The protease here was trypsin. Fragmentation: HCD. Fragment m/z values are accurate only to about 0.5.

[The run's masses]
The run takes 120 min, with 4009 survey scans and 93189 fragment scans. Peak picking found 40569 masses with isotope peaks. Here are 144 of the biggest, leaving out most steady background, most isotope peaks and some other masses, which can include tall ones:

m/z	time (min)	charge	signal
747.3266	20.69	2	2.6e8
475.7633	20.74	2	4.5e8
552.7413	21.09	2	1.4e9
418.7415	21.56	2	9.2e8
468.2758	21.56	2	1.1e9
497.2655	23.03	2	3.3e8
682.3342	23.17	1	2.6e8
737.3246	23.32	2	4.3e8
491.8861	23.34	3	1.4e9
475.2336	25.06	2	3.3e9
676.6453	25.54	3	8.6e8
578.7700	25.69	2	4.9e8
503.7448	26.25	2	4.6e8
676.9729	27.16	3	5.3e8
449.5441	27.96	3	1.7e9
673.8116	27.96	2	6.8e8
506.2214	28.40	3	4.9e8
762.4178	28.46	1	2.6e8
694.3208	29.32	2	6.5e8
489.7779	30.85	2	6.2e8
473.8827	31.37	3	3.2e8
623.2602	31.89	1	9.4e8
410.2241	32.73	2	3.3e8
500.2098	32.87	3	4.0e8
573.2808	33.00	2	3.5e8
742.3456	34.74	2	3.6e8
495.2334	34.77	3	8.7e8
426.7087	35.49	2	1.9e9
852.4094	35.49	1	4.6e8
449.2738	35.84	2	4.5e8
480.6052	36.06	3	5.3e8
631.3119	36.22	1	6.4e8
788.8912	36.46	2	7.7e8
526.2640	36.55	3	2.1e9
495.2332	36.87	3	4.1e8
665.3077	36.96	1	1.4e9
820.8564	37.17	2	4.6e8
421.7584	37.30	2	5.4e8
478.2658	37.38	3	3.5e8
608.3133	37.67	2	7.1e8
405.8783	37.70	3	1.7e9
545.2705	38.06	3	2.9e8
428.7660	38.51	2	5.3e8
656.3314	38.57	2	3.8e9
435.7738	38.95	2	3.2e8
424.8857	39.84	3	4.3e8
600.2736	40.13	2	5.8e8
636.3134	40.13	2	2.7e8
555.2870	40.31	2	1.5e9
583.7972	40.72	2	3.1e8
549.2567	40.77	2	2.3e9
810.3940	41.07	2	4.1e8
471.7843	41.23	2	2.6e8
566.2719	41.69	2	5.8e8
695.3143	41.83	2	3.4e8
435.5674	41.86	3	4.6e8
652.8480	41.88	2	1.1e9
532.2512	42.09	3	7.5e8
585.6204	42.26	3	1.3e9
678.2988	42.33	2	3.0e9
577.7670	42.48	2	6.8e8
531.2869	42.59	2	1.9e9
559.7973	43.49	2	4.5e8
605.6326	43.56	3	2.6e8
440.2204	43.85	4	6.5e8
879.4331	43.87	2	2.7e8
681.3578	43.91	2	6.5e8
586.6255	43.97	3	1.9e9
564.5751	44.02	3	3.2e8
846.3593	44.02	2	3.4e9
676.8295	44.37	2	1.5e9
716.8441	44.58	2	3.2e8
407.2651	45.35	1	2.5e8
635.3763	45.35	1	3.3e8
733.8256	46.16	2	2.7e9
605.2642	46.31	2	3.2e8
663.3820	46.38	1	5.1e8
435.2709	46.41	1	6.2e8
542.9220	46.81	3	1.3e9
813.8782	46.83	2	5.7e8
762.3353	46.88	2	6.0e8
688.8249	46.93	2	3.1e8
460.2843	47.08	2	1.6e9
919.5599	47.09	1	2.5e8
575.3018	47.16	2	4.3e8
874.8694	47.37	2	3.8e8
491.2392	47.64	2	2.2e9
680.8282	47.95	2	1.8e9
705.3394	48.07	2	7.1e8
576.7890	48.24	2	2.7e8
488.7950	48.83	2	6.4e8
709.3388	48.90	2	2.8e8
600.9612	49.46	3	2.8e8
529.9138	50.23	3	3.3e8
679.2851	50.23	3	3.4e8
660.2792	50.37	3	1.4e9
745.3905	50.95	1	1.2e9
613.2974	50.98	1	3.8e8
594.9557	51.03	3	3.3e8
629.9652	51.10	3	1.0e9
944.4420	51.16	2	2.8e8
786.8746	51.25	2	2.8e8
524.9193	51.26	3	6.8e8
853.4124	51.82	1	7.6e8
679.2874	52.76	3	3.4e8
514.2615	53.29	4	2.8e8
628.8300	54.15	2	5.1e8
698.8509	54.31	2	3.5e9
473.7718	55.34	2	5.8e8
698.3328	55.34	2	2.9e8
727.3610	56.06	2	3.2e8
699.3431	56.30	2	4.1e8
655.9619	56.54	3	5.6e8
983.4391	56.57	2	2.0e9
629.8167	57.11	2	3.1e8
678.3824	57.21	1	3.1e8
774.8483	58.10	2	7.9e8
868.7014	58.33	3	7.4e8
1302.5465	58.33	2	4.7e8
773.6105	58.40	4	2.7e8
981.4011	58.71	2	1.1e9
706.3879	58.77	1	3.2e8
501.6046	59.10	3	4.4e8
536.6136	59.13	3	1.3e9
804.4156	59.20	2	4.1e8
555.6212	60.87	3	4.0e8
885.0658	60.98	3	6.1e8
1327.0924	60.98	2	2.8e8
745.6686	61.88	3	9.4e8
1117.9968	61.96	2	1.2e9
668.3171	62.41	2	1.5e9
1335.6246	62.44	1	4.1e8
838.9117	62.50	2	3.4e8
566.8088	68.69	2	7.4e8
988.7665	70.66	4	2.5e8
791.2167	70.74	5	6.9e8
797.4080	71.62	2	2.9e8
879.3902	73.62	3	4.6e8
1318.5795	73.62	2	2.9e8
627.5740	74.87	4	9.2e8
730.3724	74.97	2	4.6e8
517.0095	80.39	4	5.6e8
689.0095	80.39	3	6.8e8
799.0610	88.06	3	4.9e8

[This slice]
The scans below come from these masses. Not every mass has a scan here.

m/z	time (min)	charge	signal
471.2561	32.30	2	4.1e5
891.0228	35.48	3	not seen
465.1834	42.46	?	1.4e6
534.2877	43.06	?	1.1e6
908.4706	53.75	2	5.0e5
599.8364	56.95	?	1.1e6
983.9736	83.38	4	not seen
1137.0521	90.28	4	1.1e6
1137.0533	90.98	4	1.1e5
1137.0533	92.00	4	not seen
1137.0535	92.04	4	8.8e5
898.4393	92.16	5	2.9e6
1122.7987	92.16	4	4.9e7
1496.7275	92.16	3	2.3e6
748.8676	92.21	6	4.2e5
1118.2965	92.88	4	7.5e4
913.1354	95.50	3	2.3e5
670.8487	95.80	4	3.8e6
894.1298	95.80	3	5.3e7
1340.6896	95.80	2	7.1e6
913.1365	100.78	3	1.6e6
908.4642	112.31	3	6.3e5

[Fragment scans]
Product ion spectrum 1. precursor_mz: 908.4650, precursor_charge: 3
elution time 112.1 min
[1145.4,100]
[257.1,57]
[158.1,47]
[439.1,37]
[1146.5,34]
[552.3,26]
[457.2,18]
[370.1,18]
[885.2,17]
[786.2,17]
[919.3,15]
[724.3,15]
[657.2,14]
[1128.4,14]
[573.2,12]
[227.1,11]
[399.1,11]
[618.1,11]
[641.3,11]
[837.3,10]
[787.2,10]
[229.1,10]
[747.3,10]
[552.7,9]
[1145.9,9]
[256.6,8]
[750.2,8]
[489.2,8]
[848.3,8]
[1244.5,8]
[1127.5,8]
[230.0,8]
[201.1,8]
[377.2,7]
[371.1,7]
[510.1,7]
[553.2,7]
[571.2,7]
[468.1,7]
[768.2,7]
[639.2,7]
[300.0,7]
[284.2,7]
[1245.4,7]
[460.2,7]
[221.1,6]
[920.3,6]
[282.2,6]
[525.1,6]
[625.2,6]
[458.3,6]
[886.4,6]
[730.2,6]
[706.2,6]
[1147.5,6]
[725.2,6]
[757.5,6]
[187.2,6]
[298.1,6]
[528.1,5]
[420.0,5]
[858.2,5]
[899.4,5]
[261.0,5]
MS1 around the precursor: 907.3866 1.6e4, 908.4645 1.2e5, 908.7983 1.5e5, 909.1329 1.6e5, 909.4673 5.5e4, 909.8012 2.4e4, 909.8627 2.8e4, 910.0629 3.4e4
Interpreted peaks: 261.0 (y2), 489.2 (y4), 618.1 (y5), 747.3 (y6), 848.3 (y7), 919.3 (y8), 460.2 (y8^2+), 1145.4 (y10), 573.2 (y10^2+), 1244.5 (y11), 158.1 (b1), 257.1 (b2), 370.1 (b3), 457.2 (b4), 641.3 (b6), 730.2 (y6-17), 1127.5 (y10-18), 1128.4 (y10-17), 439.1 (b4-18), 724.3 (b7-18), 837.3 (b8-18), 229.1 (a2 or b4^2+), 552.3 (b5-18 or b10^2+), 458.3 (b4 M+1), 725.2 (b7-18 M+1), 920.3 (y8 M+1), 1245.4 (y11 M+1)
Candidate sequences:
- [+43.0058]-NVLSIATITFTQFVPEATEEEVNK | 90%

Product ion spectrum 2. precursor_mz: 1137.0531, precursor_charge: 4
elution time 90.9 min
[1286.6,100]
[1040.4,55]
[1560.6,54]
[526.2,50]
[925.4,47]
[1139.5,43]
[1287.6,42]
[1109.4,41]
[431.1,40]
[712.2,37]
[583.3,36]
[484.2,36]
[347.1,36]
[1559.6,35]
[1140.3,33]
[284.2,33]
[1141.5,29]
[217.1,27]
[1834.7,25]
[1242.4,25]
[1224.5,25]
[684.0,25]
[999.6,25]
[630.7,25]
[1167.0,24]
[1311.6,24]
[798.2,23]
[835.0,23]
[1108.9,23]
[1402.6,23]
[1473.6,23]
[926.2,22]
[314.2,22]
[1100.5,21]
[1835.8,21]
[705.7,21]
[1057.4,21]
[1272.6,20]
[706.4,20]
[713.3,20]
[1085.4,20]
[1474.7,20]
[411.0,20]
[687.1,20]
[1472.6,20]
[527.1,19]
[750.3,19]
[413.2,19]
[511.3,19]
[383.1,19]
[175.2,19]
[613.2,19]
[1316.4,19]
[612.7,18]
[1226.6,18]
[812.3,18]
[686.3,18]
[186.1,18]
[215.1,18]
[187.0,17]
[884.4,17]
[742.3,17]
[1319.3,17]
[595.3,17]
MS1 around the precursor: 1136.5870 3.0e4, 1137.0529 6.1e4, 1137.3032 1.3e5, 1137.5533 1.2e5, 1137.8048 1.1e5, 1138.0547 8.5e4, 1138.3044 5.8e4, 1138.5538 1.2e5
Interpreted peaks: 347.1 (y3), 484.2 (y4), 583.3 (y5), 712.2 (y6), 925.4 (y8), 1040.4 (y9), 1139.5 (y10), 1286.6 (y11), 1472.6 (y12), 1559.6 (y13), 1834.7 (y15), 1108.9 (y18^2+), 1167.0 (y19^2+), 1316.4 (y22^2+), 217.1 (b2), 431.1 (b4), 1402.6 (b13), 413.2 (b4-18), 526.2 (b5-18), 1224.5 (y20^2+ or b12-18), 1473.6 (a14 or y25^2+), 527.1 (b5-18 M+1), 713.3 (y6 M+1), 926.2 (y8 M+1), 1140.3 (y10 M+1), 1287.6 (y11 M+1), 1835.8 (y15 M+1)
Candidate sequences:
- DTLTISGKPEVTC[+57.0215]VVVDVGQDDPE[+57.0215]VQFSWFVDNVEVHTAR | 50%
- DTLTISGKPEVTC[+57.0215]VVVDVGQDD[+57.0215]PEVQFSWFVDNVEVHTAR | 10%
- DTLTISGKPEVTC[+57.0215]VVVDVGQD[+57.0215]DPEVQFSWFVDNVEVHTAR | 5%
- DTLTISGKPEVTC[+57.0215]VVVD[+57.0215]VGQDDPEVQFSWFVDNVEVHTAR | 5%

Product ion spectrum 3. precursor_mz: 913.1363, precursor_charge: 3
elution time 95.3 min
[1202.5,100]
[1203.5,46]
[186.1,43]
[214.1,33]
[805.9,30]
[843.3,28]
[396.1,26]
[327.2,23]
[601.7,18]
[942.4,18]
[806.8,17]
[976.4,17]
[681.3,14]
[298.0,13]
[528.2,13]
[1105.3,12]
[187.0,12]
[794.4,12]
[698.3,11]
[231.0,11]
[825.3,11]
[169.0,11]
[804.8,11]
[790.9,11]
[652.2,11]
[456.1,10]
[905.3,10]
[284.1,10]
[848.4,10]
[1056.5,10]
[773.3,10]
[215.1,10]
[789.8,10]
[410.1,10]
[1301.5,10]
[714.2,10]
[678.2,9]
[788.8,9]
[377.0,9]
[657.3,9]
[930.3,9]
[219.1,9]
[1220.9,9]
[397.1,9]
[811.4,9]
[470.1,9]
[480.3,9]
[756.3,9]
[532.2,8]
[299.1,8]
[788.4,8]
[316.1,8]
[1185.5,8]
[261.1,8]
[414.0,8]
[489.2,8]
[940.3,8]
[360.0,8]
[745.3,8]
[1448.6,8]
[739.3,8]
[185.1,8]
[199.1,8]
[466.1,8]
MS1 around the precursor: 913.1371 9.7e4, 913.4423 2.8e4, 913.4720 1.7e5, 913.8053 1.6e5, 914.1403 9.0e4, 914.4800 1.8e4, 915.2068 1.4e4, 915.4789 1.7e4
Interpreted peaks: 261.1 (y2), 489.2 (y4), 905.3 (y7), 976.4 (y8), 1105.3 (y9), 1202.5 (y10), 601.7 (y10^2+), 1301.5 (y11), 1448.6 (y12), 788.8 (y13^2+), 214.1 (b2), 327.2 (b3), 414.0 (b4), 657.3 (y5-18), 1185.5 (y10-17), 681.3 (b7-18), 794.4 (b8-18), 186.1 (a2), 1203.5 (y10 M+1)
Candidate sequences:
- NVLSIATITFTQFVPEATEE[+57.0215]EVNK | 40%
- NVLSIATITFTQFVPEATEEE[+57.0215]VNK | 15%
- NVLSIATITFTQFVPEATE[+57.0215]EEVNK | 15%

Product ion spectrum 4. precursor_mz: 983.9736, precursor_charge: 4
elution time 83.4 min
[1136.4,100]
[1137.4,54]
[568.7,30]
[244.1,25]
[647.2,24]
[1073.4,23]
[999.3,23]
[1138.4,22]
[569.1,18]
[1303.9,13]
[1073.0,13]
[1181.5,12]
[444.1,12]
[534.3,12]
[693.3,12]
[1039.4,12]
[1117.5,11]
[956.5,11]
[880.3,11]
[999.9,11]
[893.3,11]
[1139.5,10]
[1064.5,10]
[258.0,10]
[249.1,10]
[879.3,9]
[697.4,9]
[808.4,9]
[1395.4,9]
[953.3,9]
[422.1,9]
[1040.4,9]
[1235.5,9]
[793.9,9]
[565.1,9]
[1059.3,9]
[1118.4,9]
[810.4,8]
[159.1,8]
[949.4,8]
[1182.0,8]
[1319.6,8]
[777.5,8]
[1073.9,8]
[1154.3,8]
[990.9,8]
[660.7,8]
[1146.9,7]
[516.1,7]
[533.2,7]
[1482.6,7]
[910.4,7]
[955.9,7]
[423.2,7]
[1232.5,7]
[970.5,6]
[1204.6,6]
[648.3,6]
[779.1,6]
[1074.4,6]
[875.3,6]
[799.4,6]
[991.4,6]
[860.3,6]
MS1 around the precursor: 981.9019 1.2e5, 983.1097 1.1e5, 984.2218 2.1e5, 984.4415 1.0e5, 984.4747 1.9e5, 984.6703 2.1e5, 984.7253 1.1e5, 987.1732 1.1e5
Interpreted peaks: 244.1 (y2), 693.3 (y6), 808.4 (y7), 879.3 (y8), 1039.4 (y9), 1136.4 (y10), 568.7 (y10^2+), 1235.5 (y11), 1395.4 (y12), 1482.6 (y13), 777.5 (y14^2+), 534.3 (b4), 647.2 (b5), 956.5 (b8), 955.9 (b17^2+), 999.3 (b18^2+), 1073.0 (b19^2+), 793.9 (b21^3+), 249.1 (a2), 1064.5 (b19-17^2+ or b19-18^2+), 648.3 (b5 M+1), 1040.4 (y9 M+1), 1137.4 (y10 M+1)
Candidate sequences:
- LYKELPDPQESIQRAAASFFSASC[+57.0215]VPC[+57.0215]ADQSSFPK as its M+1 isotope | 99%

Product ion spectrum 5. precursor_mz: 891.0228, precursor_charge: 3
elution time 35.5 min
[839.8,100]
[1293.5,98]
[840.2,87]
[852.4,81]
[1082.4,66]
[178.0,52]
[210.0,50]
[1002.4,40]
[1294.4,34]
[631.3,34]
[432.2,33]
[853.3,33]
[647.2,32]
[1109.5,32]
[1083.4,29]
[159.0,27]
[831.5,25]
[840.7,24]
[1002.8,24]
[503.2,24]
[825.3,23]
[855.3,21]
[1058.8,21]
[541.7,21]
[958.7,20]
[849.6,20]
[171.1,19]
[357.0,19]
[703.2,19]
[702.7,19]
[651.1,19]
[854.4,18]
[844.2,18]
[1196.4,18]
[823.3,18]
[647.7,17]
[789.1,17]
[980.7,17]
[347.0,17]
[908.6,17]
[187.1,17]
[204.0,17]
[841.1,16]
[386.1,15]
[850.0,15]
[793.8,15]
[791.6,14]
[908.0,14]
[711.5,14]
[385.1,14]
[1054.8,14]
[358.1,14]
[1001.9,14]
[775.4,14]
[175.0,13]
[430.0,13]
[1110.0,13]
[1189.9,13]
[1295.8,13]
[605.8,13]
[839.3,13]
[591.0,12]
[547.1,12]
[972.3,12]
Interpreted peaks: 175.0 (y1), 432.2 (y3), 503.2 (y4), 631.3 (y6), 825.3 (y7), 1082.4 (y9), 541.7 (y9^2+), 1196.4 (y10), 1293.5 (y11), 647.2 (y11^2+), 711.5 (y12^2+), 791.6 (y13^2+), 839.8 (y14^2+), 1054.8 (y18^2+), 823.3 (y21^3+), 844.2 (b15^2+), 187.1 (b2-18), 385.1 (b4-18), 1083.4 (y9 M+1), 1294.4 (y11 M+1)
Candidate sequences:
- FGPTC[+57.0215]ADEDPC[+57.0215]QPNPC[+57.0215]H[+57.0215]GAAPC[+57.0215]R | 75%

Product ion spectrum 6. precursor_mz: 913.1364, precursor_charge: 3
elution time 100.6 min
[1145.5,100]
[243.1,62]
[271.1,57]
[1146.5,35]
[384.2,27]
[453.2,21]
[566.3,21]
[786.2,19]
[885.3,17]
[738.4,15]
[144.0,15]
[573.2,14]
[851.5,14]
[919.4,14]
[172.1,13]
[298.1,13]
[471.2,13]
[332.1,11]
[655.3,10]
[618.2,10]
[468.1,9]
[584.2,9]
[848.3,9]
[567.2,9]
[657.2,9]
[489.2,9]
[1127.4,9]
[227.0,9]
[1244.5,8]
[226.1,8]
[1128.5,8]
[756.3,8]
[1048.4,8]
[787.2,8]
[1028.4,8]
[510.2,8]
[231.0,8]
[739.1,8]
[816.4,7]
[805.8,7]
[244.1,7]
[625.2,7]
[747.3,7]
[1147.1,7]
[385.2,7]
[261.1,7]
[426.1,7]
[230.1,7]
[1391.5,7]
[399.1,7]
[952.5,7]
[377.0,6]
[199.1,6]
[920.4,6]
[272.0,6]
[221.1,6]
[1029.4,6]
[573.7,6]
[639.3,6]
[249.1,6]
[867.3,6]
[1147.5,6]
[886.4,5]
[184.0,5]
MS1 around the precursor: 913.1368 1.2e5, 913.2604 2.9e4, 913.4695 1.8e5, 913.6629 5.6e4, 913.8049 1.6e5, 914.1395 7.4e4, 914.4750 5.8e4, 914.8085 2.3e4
Against scan 1, the neutral mass is about 14.01 Da heavier. Shared peaks include scan 1's y4, y5, y6, y7, y8, y10, y10^2+ and y11. Moved by the same mass: scan 1's b1 to 172.1, b2 to 271.1, b3 to 384.2, b4 to 471.2, b6 to 655.3.
Interpreted peaks: 261.1 (y2), 489.2 (y4), 618.2 (y5), 747.3 (y6), 848.3 (y7), 919.4 (y8), 1048.4 (y9), 1145.5 (y10), 573.2 (y10^2+), 1244.5 (y11), 1391.5 (y12), 172.1 (b1), 271.1 (b2), 384.2 (b3), 471.2 (b4), 584.2 (b5), 655.3 (b6), 756.3 (b7), 1127.4 (y10-18), 453.2 (b4-18), 566.3 (b5-18), 851.5 (b8-18), 952.5 (b9-18), 144.0 (a1), 243.1 (a2 or y2-18), 738.4 (b7-18 or b13-18^2+), 385.2 (b3 M+1), 920.4 (y8 M+1), 1146.5 (y10 M+1)
Candidate sequences:
- [+57.0215]-NVLSIATITFTQFVPEATEEEVNK | 75%

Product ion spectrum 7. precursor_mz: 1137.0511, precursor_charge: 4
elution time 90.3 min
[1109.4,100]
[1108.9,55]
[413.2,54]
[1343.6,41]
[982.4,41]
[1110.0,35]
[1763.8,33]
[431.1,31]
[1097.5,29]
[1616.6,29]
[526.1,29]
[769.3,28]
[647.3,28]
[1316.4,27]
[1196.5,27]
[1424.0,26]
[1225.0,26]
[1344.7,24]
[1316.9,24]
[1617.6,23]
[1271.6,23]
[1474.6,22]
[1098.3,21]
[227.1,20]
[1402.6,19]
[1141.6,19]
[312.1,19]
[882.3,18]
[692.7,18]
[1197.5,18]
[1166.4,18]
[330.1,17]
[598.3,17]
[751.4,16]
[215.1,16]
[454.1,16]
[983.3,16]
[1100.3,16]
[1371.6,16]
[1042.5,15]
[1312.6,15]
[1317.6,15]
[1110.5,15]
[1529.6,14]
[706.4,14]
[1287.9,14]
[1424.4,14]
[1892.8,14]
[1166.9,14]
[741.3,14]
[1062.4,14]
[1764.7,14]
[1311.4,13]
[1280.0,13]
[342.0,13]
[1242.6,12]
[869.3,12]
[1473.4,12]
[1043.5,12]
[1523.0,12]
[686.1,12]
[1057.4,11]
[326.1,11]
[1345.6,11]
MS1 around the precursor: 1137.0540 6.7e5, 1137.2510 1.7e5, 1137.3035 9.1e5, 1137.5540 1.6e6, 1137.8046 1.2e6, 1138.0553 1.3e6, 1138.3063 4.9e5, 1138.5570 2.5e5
Interpreted peaks: 769.3 (y6), 982.4 (y8), 1097.5 (y9), 1196.5 (y10), 1343.6 (y11), 1529.6 (y12), 1616.6 (y13), 1763.8 (y14), 882.3 (y14^2+), 1109.4 (y18^2+), 1166.4 (y19^2+), 1287.9 (y21^2+), 1316.4 (y22^2+), 1424.0 (y24^2+), 1473.4 (y25^2+), 1523.0 (y26^2+), 330.1 (b3), 431.1 (b4), 1042.5 (b10), 1141.6 (b11), 1242.6 (b12), 1402.6 (b13), 312.1 (b3-18), 413.2 (b4-18), 751.4 (y6-18 or b14^2+), 983.3 (y8 M+1), 1043.5 (b10 M+1), 1098.3 (y9 M+1), 1197.5 (y10 M+1), 1344.7 (y11 M+1), 1617.6 (y13 M+1), 1764.7 (y14 M+1)
Candidate sequences:
- DTLTISGKPEVTC[+57.0215]VVVDVGQDDPEVQFSWFVDNVEVH[+57.0215]TAR | 50%
- DTLTISGKPEVTC[+57.0215]VVVDVGQDDPEVQFSWFVDNVE[+57.0215]VHTAR | 20%

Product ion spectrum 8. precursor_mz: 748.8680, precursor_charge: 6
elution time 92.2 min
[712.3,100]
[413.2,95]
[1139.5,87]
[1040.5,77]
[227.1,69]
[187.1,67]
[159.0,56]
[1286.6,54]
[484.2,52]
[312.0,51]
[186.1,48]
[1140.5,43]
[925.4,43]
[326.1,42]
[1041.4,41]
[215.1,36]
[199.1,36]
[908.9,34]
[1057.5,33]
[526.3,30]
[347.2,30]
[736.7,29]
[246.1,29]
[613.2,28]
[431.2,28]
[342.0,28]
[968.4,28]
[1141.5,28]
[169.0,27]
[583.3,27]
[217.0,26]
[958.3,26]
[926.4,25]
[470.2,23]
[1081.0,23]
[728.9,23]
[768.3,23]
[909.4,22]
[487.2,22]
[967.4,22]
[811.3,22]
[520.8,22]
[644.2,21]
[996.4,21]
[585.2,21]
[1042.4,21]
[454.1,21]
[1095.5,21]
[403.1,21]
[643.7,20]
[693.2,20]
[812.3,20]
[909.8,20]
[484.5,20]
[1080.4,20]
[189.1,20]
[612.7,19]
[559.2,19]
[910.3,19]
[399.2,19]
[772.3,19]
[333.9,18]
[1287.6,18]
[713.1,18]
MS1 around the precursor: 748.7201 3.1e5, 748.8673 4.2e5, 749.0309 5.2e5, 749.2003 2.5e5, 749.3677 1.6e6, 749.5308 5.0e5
Interpreted peaks: 246.1 (y2), 347.2 (y3), 484.2 (y4), 583.3 (y5), 712.3 (y6), 811.3 (y7), 925.4 (y8), 1040.5 (y9), 520.8 (y9^2+), 1139.5 (y10), 1286.6 (y11), 967.4 (y16^2+), 217.0 (b2), 431.2 (b4), 199.1 (b2-18), 413.2 (b4-18), 526.3 (b5-18), 189.1 (a2), 403.1 (a4), 159.0 (imm W), 713.1 (y6 M+1), 926.4 (y8 M+1), 1041.4 (y9 M+1), 1140.5 (y10 M+1), 1287.6 (y11 M+1)
Candidate sequences:
- DTLTISGKPEVTC[+57.0215]VVVDVGQDDPEVQFSWFVDNVEVHTAR | 90%

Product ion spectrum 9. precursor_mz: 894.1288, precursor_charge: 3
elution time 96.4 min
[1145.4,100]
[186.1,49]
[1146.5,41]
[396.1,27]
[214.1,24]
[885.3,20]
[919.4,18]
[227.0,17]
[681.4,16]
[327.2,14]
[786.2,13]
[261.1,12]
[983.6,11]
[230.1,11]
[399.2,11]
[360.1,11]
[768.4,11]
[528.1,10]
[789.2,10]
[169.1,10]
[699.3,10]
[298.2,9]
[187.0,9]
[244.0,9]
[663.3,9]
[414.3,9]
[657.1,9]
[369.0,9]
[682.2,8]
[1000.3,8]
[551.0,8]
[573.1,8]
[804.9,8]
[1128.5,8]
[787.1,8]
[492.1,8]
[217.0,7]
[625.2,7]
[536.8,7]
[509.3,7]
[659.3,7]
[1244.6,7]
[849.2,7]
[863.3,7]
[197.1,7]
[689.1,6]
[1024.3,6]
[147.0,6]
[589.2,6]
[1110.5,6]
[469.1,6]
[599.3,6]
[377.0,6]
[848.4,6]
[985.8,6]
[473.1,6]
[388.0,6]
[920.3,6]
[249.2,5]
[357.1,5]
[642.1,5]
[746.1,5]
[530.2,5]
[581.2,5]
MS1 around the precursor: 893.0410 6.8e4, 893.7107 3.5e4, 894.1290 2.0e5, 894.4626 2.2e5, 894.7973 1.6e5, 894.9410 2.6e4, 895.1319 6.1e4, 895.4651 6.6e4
Compared with scan 1, this peptide measures about 43.01 Da lighter. Shared peaks include that scan's y2, y7, y8, y10 and y11. Moved by the same mass: scan 1's b2 to 214.1, b3 to 327.2, b4 to 414.3.
Interpreted peaks: 147.0 (y1), 261.1 (y2), 360.1 (y3), 848.4 (y7), 919.4 (y8), 1145.4 (y10), 1244.6 (y11), 214.1 (b2), 327.2 (b3), 414.3 (b4), 699.3 (b7), 768.4 (b14^2+), 1128.5 (y10-17), 197.1 (b2-17), 396.1 (b4-18), 509.3 (b5-18), 681.4 (b7-18), 186.1 (a2), 920.3 (y8 M+1), 1146.5 (y10 M+1)
Candidate sequences:
- NVLSIATITFTQFVPEATEEEVNK | 90%

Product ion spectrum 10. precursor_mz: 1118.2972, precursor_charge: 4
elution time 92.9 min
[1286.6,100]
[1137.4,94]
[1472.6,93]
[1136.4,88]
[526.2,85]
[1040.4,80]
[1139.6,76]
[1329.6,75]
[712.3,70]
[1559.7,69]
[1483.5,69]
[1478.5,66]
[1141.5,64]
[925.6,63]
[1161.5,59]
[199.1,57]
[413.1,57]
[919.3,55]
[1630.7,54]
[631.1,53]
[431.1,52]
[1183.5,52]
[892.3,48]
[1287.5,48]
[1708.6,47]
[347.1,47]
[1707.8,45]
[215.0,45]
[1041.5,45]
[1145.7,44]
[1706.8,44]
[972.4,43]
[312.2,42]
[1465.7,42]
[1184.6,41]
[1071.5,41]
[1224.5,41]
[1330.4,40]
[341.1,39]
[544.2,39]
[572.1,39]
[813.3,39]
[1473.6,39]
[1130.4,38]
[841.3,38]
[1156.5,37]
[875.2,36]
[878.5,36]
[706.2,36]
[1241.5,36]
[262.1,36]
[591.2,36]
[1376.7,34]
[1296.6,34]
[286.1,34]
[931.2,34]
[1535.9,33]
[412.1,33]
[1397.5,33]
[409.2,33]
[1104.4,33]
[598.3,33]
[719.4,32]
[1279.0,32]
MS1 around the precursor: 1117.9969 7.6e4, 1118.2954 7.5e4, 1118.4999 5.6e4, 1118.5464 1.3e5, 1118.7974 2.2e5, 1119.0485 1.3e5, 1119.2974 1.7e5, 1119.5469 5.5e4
Interpreted peaks: 347.1 (y3), 712.3 (y6), 1040.4 (y9), 1139.6 (y10), 1286.6 (y11), 1472.6 (y12), 1559.7 (y13), 1706.8 (y14), 1279.0 (y22^2+), 431.1 (b4), 544.2 (b5), 1141.5 (b11), 413.1 (b4-18), 526.2 (b5-18), 1224.5 (b12-18), 1041.5 (y9 M+1), 1287.5 (y11 M+1), 1473.6 (y12 M+1), 1707.8 (y14 M+1)
Candidate sequences:
- DTLTISGKPEVTC[+57.0215]VVVDVGQDDPE[-18.0106]VQFSWFVDNVEVHTAR | 30%
- DTLTISGKPEVTC[+57.0215]VVVDVGQD[-18.0106]DPEVQFSWFVDNVEVHTAR | 20%
- DTLTISGKPEVTC[+57.0215]VVVDVGQDD[-18.0106]PEVQFSWFVDNVEVHTAR | 20%

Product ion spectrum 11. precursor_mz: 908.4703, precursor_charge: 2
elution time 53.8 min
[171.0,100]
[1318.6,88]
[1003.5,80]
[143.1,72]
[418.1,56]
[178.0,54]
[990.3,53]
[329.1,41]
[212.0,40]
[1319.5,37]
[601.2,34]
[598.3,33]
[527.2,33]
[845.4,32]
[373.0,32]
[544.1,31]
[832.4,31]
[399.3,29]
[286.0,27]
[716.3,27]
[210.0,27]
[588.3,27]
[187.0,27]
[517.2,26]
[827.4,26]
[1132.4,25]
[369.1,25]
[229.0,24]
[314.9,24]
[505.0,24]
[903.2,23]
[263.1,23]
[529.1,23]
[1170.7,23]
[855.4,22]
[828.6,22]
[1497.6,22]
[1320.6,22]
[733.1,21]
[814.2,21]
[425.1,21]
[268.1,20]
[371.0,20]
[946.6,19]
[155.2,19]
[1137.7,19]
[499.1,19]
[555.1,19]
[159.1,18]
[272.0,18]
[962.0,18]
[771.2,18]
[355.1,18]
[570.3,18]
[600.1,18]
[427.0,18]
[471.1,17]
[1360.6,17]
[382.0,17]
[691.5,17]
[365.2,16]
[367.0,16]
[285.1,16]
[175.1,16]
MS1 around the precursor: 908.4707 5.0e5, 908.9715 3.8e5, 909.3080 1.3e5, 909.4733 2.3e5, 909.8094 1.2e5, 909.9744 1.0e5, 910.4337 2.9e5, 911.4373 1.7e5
Interpreted peaks: 418.1 (y4), 517.2 (y5), 588.3 (y6), 716.3 (y8), 845.4 (y9), 946.6 (y10), 1003.5 (y11), 1132.4 (y12), 1318.6 (y14), 171.0 (b2), 555.1 (b6), 570.3 (y6-18), 827.4 (y9-18), 143.1 (a2), 1319.5 (y14 M+1)
Candidate sequences:
- AVLDVGEEGTEGAAVTGIK | 99%

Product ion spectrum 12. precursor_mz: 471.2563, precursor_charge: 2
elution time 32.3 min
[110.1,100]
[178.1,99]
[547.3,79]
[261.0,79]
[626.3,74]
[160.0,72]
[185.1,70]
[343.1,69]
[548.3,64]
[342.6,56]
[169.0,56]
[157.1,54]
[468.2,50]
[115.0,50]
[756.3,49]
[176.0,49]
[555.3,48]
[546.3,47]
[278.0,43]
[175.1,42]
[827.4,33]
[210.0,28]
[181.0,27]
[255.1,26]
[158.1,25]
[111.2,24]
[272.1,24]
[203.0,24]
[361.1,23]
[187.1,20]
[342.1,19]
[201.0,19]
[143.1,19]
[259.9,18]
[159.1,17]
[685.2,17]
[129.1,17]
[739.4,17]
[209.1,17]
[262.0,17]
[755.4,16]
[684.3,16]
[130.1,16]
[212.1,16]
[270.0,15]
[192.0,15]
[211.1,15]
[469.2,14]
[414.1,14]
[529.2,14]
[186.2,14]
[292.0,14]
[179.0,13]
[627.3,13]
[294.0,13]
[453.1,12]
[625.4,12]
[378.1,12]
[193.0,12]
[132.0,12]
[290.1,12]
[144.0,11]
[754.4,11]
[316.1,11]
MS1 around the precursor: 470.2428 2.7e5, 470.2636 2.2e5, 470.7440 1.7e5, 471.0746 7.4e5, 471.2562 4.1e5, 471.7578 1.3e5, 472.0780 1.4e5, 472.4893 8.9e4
Interpreted peaks: 272.1 (y2), 468.2 (y4), 555.3 (y5), 278.0 (y5^2+), 626.3 (y6), 739.4 (y7), 203.0 (b2), 316.1 (b3), 157.1 (y1-18), 255.1 (y2-17), 185.1 (b2-18), 175.1 (y1 or a2), 469.2 (y4 M+1), 627.3 (y6 M+1)
Candidate sequences:
- SDLASPVPR | 99%

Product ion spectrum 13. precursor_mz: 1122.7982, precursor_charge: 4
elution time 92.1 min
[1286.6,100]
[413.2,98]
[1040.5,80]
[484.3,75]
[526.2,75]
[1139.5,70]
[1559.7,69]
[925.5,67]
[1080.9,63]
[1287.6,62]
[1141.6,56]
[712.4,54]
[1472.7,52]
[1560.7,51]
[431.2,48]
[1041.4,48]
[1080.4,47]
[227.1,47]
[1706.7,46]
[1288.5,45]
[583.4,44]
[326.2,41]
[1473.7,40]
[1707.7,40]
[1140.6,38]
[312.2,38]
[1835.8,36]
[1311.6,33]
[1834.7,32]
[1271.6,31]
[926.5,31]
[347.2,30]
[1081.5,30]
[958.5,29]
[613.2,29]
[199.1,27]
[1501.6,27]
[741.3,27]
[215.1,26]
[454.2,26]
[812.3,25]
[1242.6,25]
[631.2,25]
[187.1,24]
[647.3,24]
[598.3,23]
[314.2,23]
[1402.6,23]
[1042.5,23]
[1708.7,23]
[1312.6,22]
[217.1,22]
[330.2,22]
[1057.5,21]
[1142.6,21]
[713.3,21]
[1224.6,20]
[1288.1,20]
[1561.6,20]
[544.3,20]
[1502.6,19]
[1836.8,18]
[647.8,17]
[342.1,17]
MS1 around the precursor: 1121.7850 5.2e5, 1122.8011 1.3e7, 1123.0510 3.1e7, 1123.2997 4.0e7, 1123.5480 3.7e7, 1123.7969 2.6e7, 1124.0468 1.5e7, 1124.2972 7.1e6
The same neutral mass as scan 8, at another charge and at about the same time. The peaks in common include scan 8's y3, y4, y5, y6, y8, y9, y10 and y11.
Interpreted peaks: 347.2 (y3), 484.3 (y4), 583.4 (y5), 712.4 (y6), 925.5 (y8), 1040.5 (y9), 1139.5 (y10), 1286.6 (y11), 1472.7 (y12), 1559.7 (y13), 1706.7 (y14), 1834.7 (y15), 1288.1 (y22^2+), 217.1 (b2), 330.2 (b3), 431.2 (b4), 544.3 (b5), 631.2 (b6), 1141.6 (b11), 1242.6 (b12), 1402.6 (b13), 1501.6 (b14), 199.1 (b2-18), 312.2 (b3-18), 413.2 (b4-18), 526.2 (b5-18), 1224.6 (b12-18), 713.3 (y6 M+1), 926.5 (y8 M+1), 1041.4 (y9 M+1), 1140.6 (y10 M+1), 1142.6 (b11 M+1), 1287.6 (y11 M+1), 1473.7 (y12 M+1), 1502.6 (b14 M+1), 1560.7 (y13 M+1), 1707.7 (y14 M+1), 1835.8 (y15 M+1)
Candidate sequences:
- DTLTISGKPEVTC[+57.0215]VVVDVGQDDPEVQFSWFVDNVEVHTAR | 99%

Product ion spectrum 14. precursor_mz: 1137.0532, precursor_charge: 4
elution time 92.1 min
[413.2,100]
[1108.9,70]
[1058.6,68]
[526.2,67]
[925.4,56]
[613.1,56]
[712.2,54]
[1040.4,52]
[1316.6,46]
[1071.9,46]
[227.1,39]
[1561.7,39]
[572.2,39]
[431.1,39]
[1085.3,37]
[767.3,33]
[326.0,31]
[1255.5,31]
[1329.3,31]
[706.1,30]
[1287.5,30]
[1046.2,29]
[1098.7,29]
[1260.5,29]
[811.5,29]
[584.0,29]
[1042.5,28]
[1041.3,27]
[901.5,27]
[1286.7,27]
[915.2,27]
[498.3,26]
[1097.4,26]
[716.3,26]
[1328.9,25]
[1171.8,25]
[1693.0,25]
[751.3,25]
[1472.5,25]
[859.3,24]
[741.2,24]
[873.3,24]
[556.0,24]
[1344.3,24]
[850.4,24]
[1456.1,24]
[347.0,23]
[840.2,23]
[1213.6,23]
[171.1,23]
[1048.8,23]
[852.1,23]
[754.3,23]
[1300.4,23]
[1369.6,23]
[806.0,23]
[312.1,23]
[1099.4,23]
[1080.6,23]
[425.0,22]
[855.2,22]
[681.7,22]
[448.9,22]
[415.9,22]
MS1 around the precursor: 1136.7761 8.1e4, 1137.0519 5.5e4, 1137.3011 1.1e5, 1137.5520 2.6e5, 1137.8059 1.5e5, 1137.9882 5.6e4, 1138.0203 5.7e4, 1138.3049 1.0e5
Interpreted peaks: 347.0 (y3), 712.2 (y6), 925.4 (y8), 1040.4 (y9), 1472.5 (y12), 1108.9 (y18^2+), 859.3 (y21^3+), 1316.6 (y22^2+), 1048.8 (y27^3+), 431.1 (b4), 1042.5 (b10), 751.3 (b14^2+), 850.4 (b16^2+), 1213.6 (b23^2+), 526.2 (b5-18), 1041.3 (y9 M+1)
Candidate sequences:
- DTLTISGKPEVTC[+57.0215]VVVDVGQDDPE[+57.0215]VQFSWFVDNVEVHTAR | 20%
- DTLTISGKPEVTC[+57.0215]VVVDVGQD[+57.0215]DPEVQFSWFVDNVEVHTAR | 5%
- DTLTISGKPEVTC[+57.0215]VVVDVGQDD[+57.0215]PEVQFSWFVDNVEVHTAR | 5%

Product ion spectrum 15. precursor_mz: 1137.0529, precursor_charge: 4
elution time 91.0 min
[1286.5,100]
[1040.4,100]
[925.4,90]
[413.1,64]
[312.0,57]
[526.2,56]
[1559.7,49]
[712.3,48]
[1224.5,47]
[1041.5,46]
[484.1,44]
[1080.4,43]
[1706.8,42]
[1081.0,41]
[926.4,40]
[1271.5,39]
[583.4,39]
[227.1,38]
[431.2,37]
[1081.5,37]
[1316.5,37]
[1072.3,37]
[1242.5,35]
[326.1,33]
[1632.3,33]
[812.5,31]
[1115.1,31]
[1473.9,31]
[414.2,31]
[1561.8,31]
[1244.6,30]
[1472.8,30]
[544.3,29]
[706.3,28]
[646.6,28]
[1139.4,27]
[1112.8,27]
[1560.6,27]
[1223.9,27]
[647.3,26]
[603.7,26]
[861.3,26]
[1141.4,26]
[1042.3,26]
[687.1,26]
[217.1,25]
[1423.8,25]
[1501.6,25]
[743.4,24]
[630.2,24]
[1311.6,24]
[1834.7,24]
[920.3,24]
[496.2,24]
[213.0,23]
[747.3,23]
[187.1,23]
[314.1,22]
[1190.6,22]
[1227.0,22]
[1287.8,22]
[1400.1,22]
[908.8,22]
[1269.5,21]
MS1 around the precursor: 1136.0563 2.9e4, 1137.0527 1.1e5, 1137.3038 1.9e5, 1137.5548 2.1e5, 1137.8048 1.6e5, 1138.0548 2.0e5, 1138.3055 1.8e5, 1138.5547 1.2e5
Interpreted peaks: 484.1 (y4), 583.4 (y5), 712.3 (y6), 925.4 (y8), 1040.4 (y9), 1139.4 (y10), 1286.5 (y11), 1472.8 (y12), 1559.7 (y13), 1706.8 (y14), 1834.7 (y15), 1080.4 (y18^2+), 1223.9 (y20^2+), 1316.5 (y22^2+), 1423.8 (y24^2+), 217.1 (b2), 431.2 (b4), 544.3 (b5), 1141.4 (b11), 1501.6 (b14), 1269.5 (y11-17), 1242.5 (b12 or b23^2+), 926.4 (y8 M+1), 1041.5 (y9 M+1), 1560.6 (y13 M+1)
Candidate sequences:
- DTLTISGKPEVTC[+57.0215]VVVDVGQD[+57.0215]DPEVQFSWFVDNVEVHTAR | 30%
- DTLTISGKPEVTC[+57.0215]VVVDVGQDD[+57.0215]PEVQFSWFVDNVEVHTAR | 30%
- DTLTISGKPEVTC[+57.0215]VVVDVGQDDPE[+57.0215]VQFSWFVDNVEVHTAR | 5%

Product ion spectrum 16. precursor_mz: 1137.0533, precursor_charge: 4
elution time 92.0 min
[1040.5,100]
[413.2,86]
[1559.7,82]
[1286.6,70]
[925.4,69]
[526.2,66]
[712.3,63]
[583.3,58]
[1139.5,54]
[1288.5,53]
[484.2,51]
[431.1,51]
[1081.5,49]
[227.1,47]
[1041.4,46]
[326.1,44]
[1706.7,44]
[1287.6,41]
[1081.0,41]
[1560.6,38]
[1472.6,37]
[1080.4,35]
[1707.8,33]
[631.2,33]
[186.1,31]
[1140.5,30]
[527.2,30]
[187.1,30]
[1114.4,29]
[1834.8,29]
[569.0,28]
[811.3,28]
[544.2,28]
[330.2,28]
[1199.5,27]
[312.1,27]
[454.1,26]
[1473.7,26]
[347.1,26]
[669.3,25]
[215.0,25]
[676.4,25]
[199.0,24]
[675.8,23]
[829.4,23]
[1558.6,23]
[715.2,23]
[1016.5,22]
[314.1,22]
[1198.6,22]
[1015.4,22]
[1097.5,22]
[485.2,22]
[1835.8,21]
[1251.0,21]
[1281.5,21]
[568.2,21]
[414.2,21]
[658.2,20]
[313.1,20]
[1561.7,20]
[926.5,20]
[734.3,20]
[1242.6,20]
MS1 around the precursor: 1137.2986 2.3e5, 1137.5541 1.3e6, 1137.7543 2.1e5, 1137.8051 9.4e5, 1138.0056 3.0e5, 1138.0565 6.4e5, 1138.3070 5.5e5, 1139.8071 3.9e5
Interpreted peaks: 347.1 (y3), 484.2 (y4), 583.3 (y5), 712.3 (y6), 811.3 (y7), 925.4 (y8), 1040.5 (y9), 1139.5 (y10), 1286.6 (y11), 1472.6 (y12), 1559.7 (y13), 1706.7 (y14), 1834.8 (y15), 1080.4 (y18^2+), 1288.5 (y22^2+), 330.2 (b3), 431.1 (b4), 544.2 (b5), 631.2 (b6), 1198.6 (b11), 1558.6 (b14), 829.4 (b15^2+), 1242.6 (b23^2+), 199.0 (b2-18), 312.1 (b3-18), 413.2 (b4-18), 526.2 (b5-18), 1081.5 (b10-18), 1251.0 (y21-17^2+ or y21-18^2+), 414.2 (b4-18 M+1), 485.2 (y4 M+1), 527.2 (b5-18 M+1), 926.5 (y8 M+1), 1041.4 (y9 M+1), 1140.5 (y10 M+1), 1287.6 (y11 M+1), 1473.7 (y12 M+1), 1560.6 (y13 M+1), 1707.8 (y14 M+1), 1835.8 (y15 M+1)
Candidate sequences:
- DTLTISGKPE[+57.0215]VTC[+57.0215]VVVDVGQDDPEVQFSWFVDNVEVHTAR | 40%
- DTLTISGK[+57.0215]PEVTC[+57.0215]VVVDVGQDDPEVQFSWFVDNVEVHTAR | 30%

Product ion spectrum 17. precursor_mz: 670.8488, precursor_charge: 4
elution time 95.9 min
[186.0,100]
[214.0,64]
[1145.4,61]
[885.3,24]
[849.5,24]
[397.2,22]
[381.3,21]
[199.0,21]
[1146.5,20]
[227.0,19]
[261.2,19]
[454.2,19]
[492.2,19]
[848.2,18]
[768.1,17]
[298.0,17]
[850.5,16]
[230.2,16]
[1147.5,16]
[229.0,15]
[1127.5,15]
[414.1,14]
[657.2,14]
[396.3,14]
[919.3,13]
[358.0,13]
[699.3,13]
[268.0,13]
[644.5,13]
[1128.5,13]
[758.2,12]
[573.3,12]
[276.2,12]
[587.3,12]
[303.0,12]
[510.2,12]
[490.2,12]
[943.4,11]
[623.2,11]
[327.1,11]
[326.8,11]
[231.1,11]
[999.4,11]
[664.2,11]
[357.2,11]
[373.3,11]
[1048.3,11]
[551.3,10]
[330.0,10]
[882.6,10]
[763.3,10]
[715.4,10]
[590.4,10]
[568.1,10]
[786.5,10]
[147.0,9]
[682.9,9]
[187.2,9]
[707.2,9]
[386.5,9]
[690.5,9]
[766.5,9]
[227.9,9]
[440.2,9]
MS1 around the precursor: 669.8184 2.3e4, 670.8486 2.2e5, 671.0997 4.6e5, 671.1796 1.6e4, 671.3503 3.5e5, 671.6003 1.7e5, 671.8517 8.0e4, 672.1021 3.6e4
The same neutral mass as scan 9, in a different charge state and at about the same time. The peaks in common include that scan's b3, b4, b7, y1, y2, y7, y8 and y10.
Interpreted peaks: 147.0 (y1), 261.2 (y2), 848.2 (y7), 919.3 (y8), 1048.3 (y9), 1145.4 (y10), 573.3 (y10^2+), 214.0 (b2), 327.1 (b3), 414.1 (b4), 699.3 (b7), 1127.5 (y10-18), 510.2 (b5-17), 186.0 (a2), 1146.5 (y10 M+1)
Candidate sequences:
- NVLSIATITFTQFVPEATEEEVNK | 90%

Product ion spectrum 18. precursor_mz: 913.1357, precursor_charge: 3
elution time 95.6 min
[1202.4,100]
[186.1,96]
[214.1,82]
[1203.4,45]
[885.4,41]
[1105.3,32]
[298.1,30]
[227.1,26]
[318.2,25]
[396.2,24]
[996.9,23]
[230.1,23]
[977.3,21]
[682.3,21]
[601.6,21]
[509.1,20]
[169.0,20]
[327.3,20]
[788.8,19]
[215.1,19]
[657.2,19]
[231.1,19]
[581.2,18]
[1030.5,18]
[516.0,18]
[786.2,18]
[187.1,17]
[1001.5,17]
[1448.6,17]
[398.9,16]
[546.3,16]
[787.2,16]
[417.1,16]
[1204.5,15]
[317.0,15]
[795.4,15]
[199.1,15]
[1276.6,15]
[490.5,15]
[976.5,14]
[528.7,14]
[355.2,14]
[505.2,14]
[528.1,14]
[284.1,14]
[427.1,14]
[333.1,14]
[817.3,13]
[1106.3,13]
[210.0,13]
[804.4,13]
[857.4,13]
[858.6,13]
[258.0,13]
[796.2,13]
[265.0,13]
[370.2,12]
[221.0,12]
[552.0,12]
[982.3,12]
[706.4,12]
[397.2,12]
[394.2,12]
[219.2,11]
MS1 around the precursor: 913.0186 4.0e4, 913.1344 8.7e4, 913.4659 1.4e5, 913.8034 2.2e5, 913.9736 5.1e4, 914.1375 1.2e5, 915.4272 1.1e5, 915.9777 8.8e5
Interpreted peaks: no ion series assigned
Candidate sequences: unassigned

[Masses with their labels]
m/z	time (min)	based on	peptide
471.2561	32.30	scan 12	SDLASPVPR
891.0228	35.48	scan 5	FGPTC[+57.0215]ADEDPC[+57.0215]QPNPC[+57.0215]H[+57.0215]GAAPC[+57.0215]R (uncertain)
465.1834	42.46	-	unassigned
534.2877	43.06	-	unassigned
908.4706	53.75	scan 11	AVLDVGEEGTEGAAVTGIK
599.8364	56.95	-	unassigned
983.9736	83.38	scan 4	LYKELPDPQESIQRAAASFFSASC[+57.0215]VPC[+57.0215]ADQSSFPK as its M+1 isotope
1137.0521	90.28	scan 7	DTLTISGKPEVTC[+57.0215]VVVDVGQDDPEVQFSWFVDNVEVH[+57.0215]TAR (uncertain)
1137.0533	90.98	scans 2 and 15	DTLTISGKPEVTC[+57.0215]VVVDVGQDDPE[+57.0215]VQFSWFVDNVEVHTAR (only a guess)
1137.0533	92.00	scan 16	DTLTISGKPE[+57.0215]VTC[+57.0215]VVVDVGQDDPEVQFSWFVDNVEVHTAR (only a guess)
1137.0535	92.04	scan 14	DTLTISGKPEVTC[+57.0215]VVVDVGQDDPE[+57.0215]VQFSWFVDNVEVHTAR (only a guess)
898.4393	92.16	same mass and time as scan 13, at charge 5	DTLTISGKPEVTC[+57.0215]VVVDVGQDDPEVQFSWFVDNVEVHTAR
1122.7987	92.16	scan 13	DTLTISGKPEVTC[+57.0215]VVVDVGQDDPEVQFSWFVDNVEVHTAR
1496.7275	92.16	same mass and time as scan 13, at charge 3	DTLTISGKPEVTC[+57.0215]VVVDVGQDDPEVQFSWFVDNVEVHTAR
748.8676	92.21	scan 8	DTLTISGKPEVTC[+57.0215]VVVDVGQDDPEVQFSWFVDNVEVHTAR
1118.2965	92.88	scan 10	DTLTISGKPEVTC[+57.0215]VVVDVGQDDPE[-18.0106]VQFSWFVDNVEVHTAR (only a guess)
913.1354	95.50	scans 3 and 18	NVLSIATITFTQFVPEATEE[+57.0215]EVNK (only a guess)
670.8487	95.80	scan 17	NVLSIATITFTQFVPEATEEEVNK
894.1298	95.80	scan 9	NVLSIATITFTQFVPEATEEEVNK
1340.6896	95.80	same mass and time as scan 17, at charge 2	NVLSIATITFTQFVPEATEEEVNK
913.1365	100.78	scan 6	[+57.0215]-NVLSIATITFTQFVPEATEEEVNK (uncertain)
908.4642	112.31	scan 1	[+43.0058]-NVLSIATITFTQFVPEATEEEVNK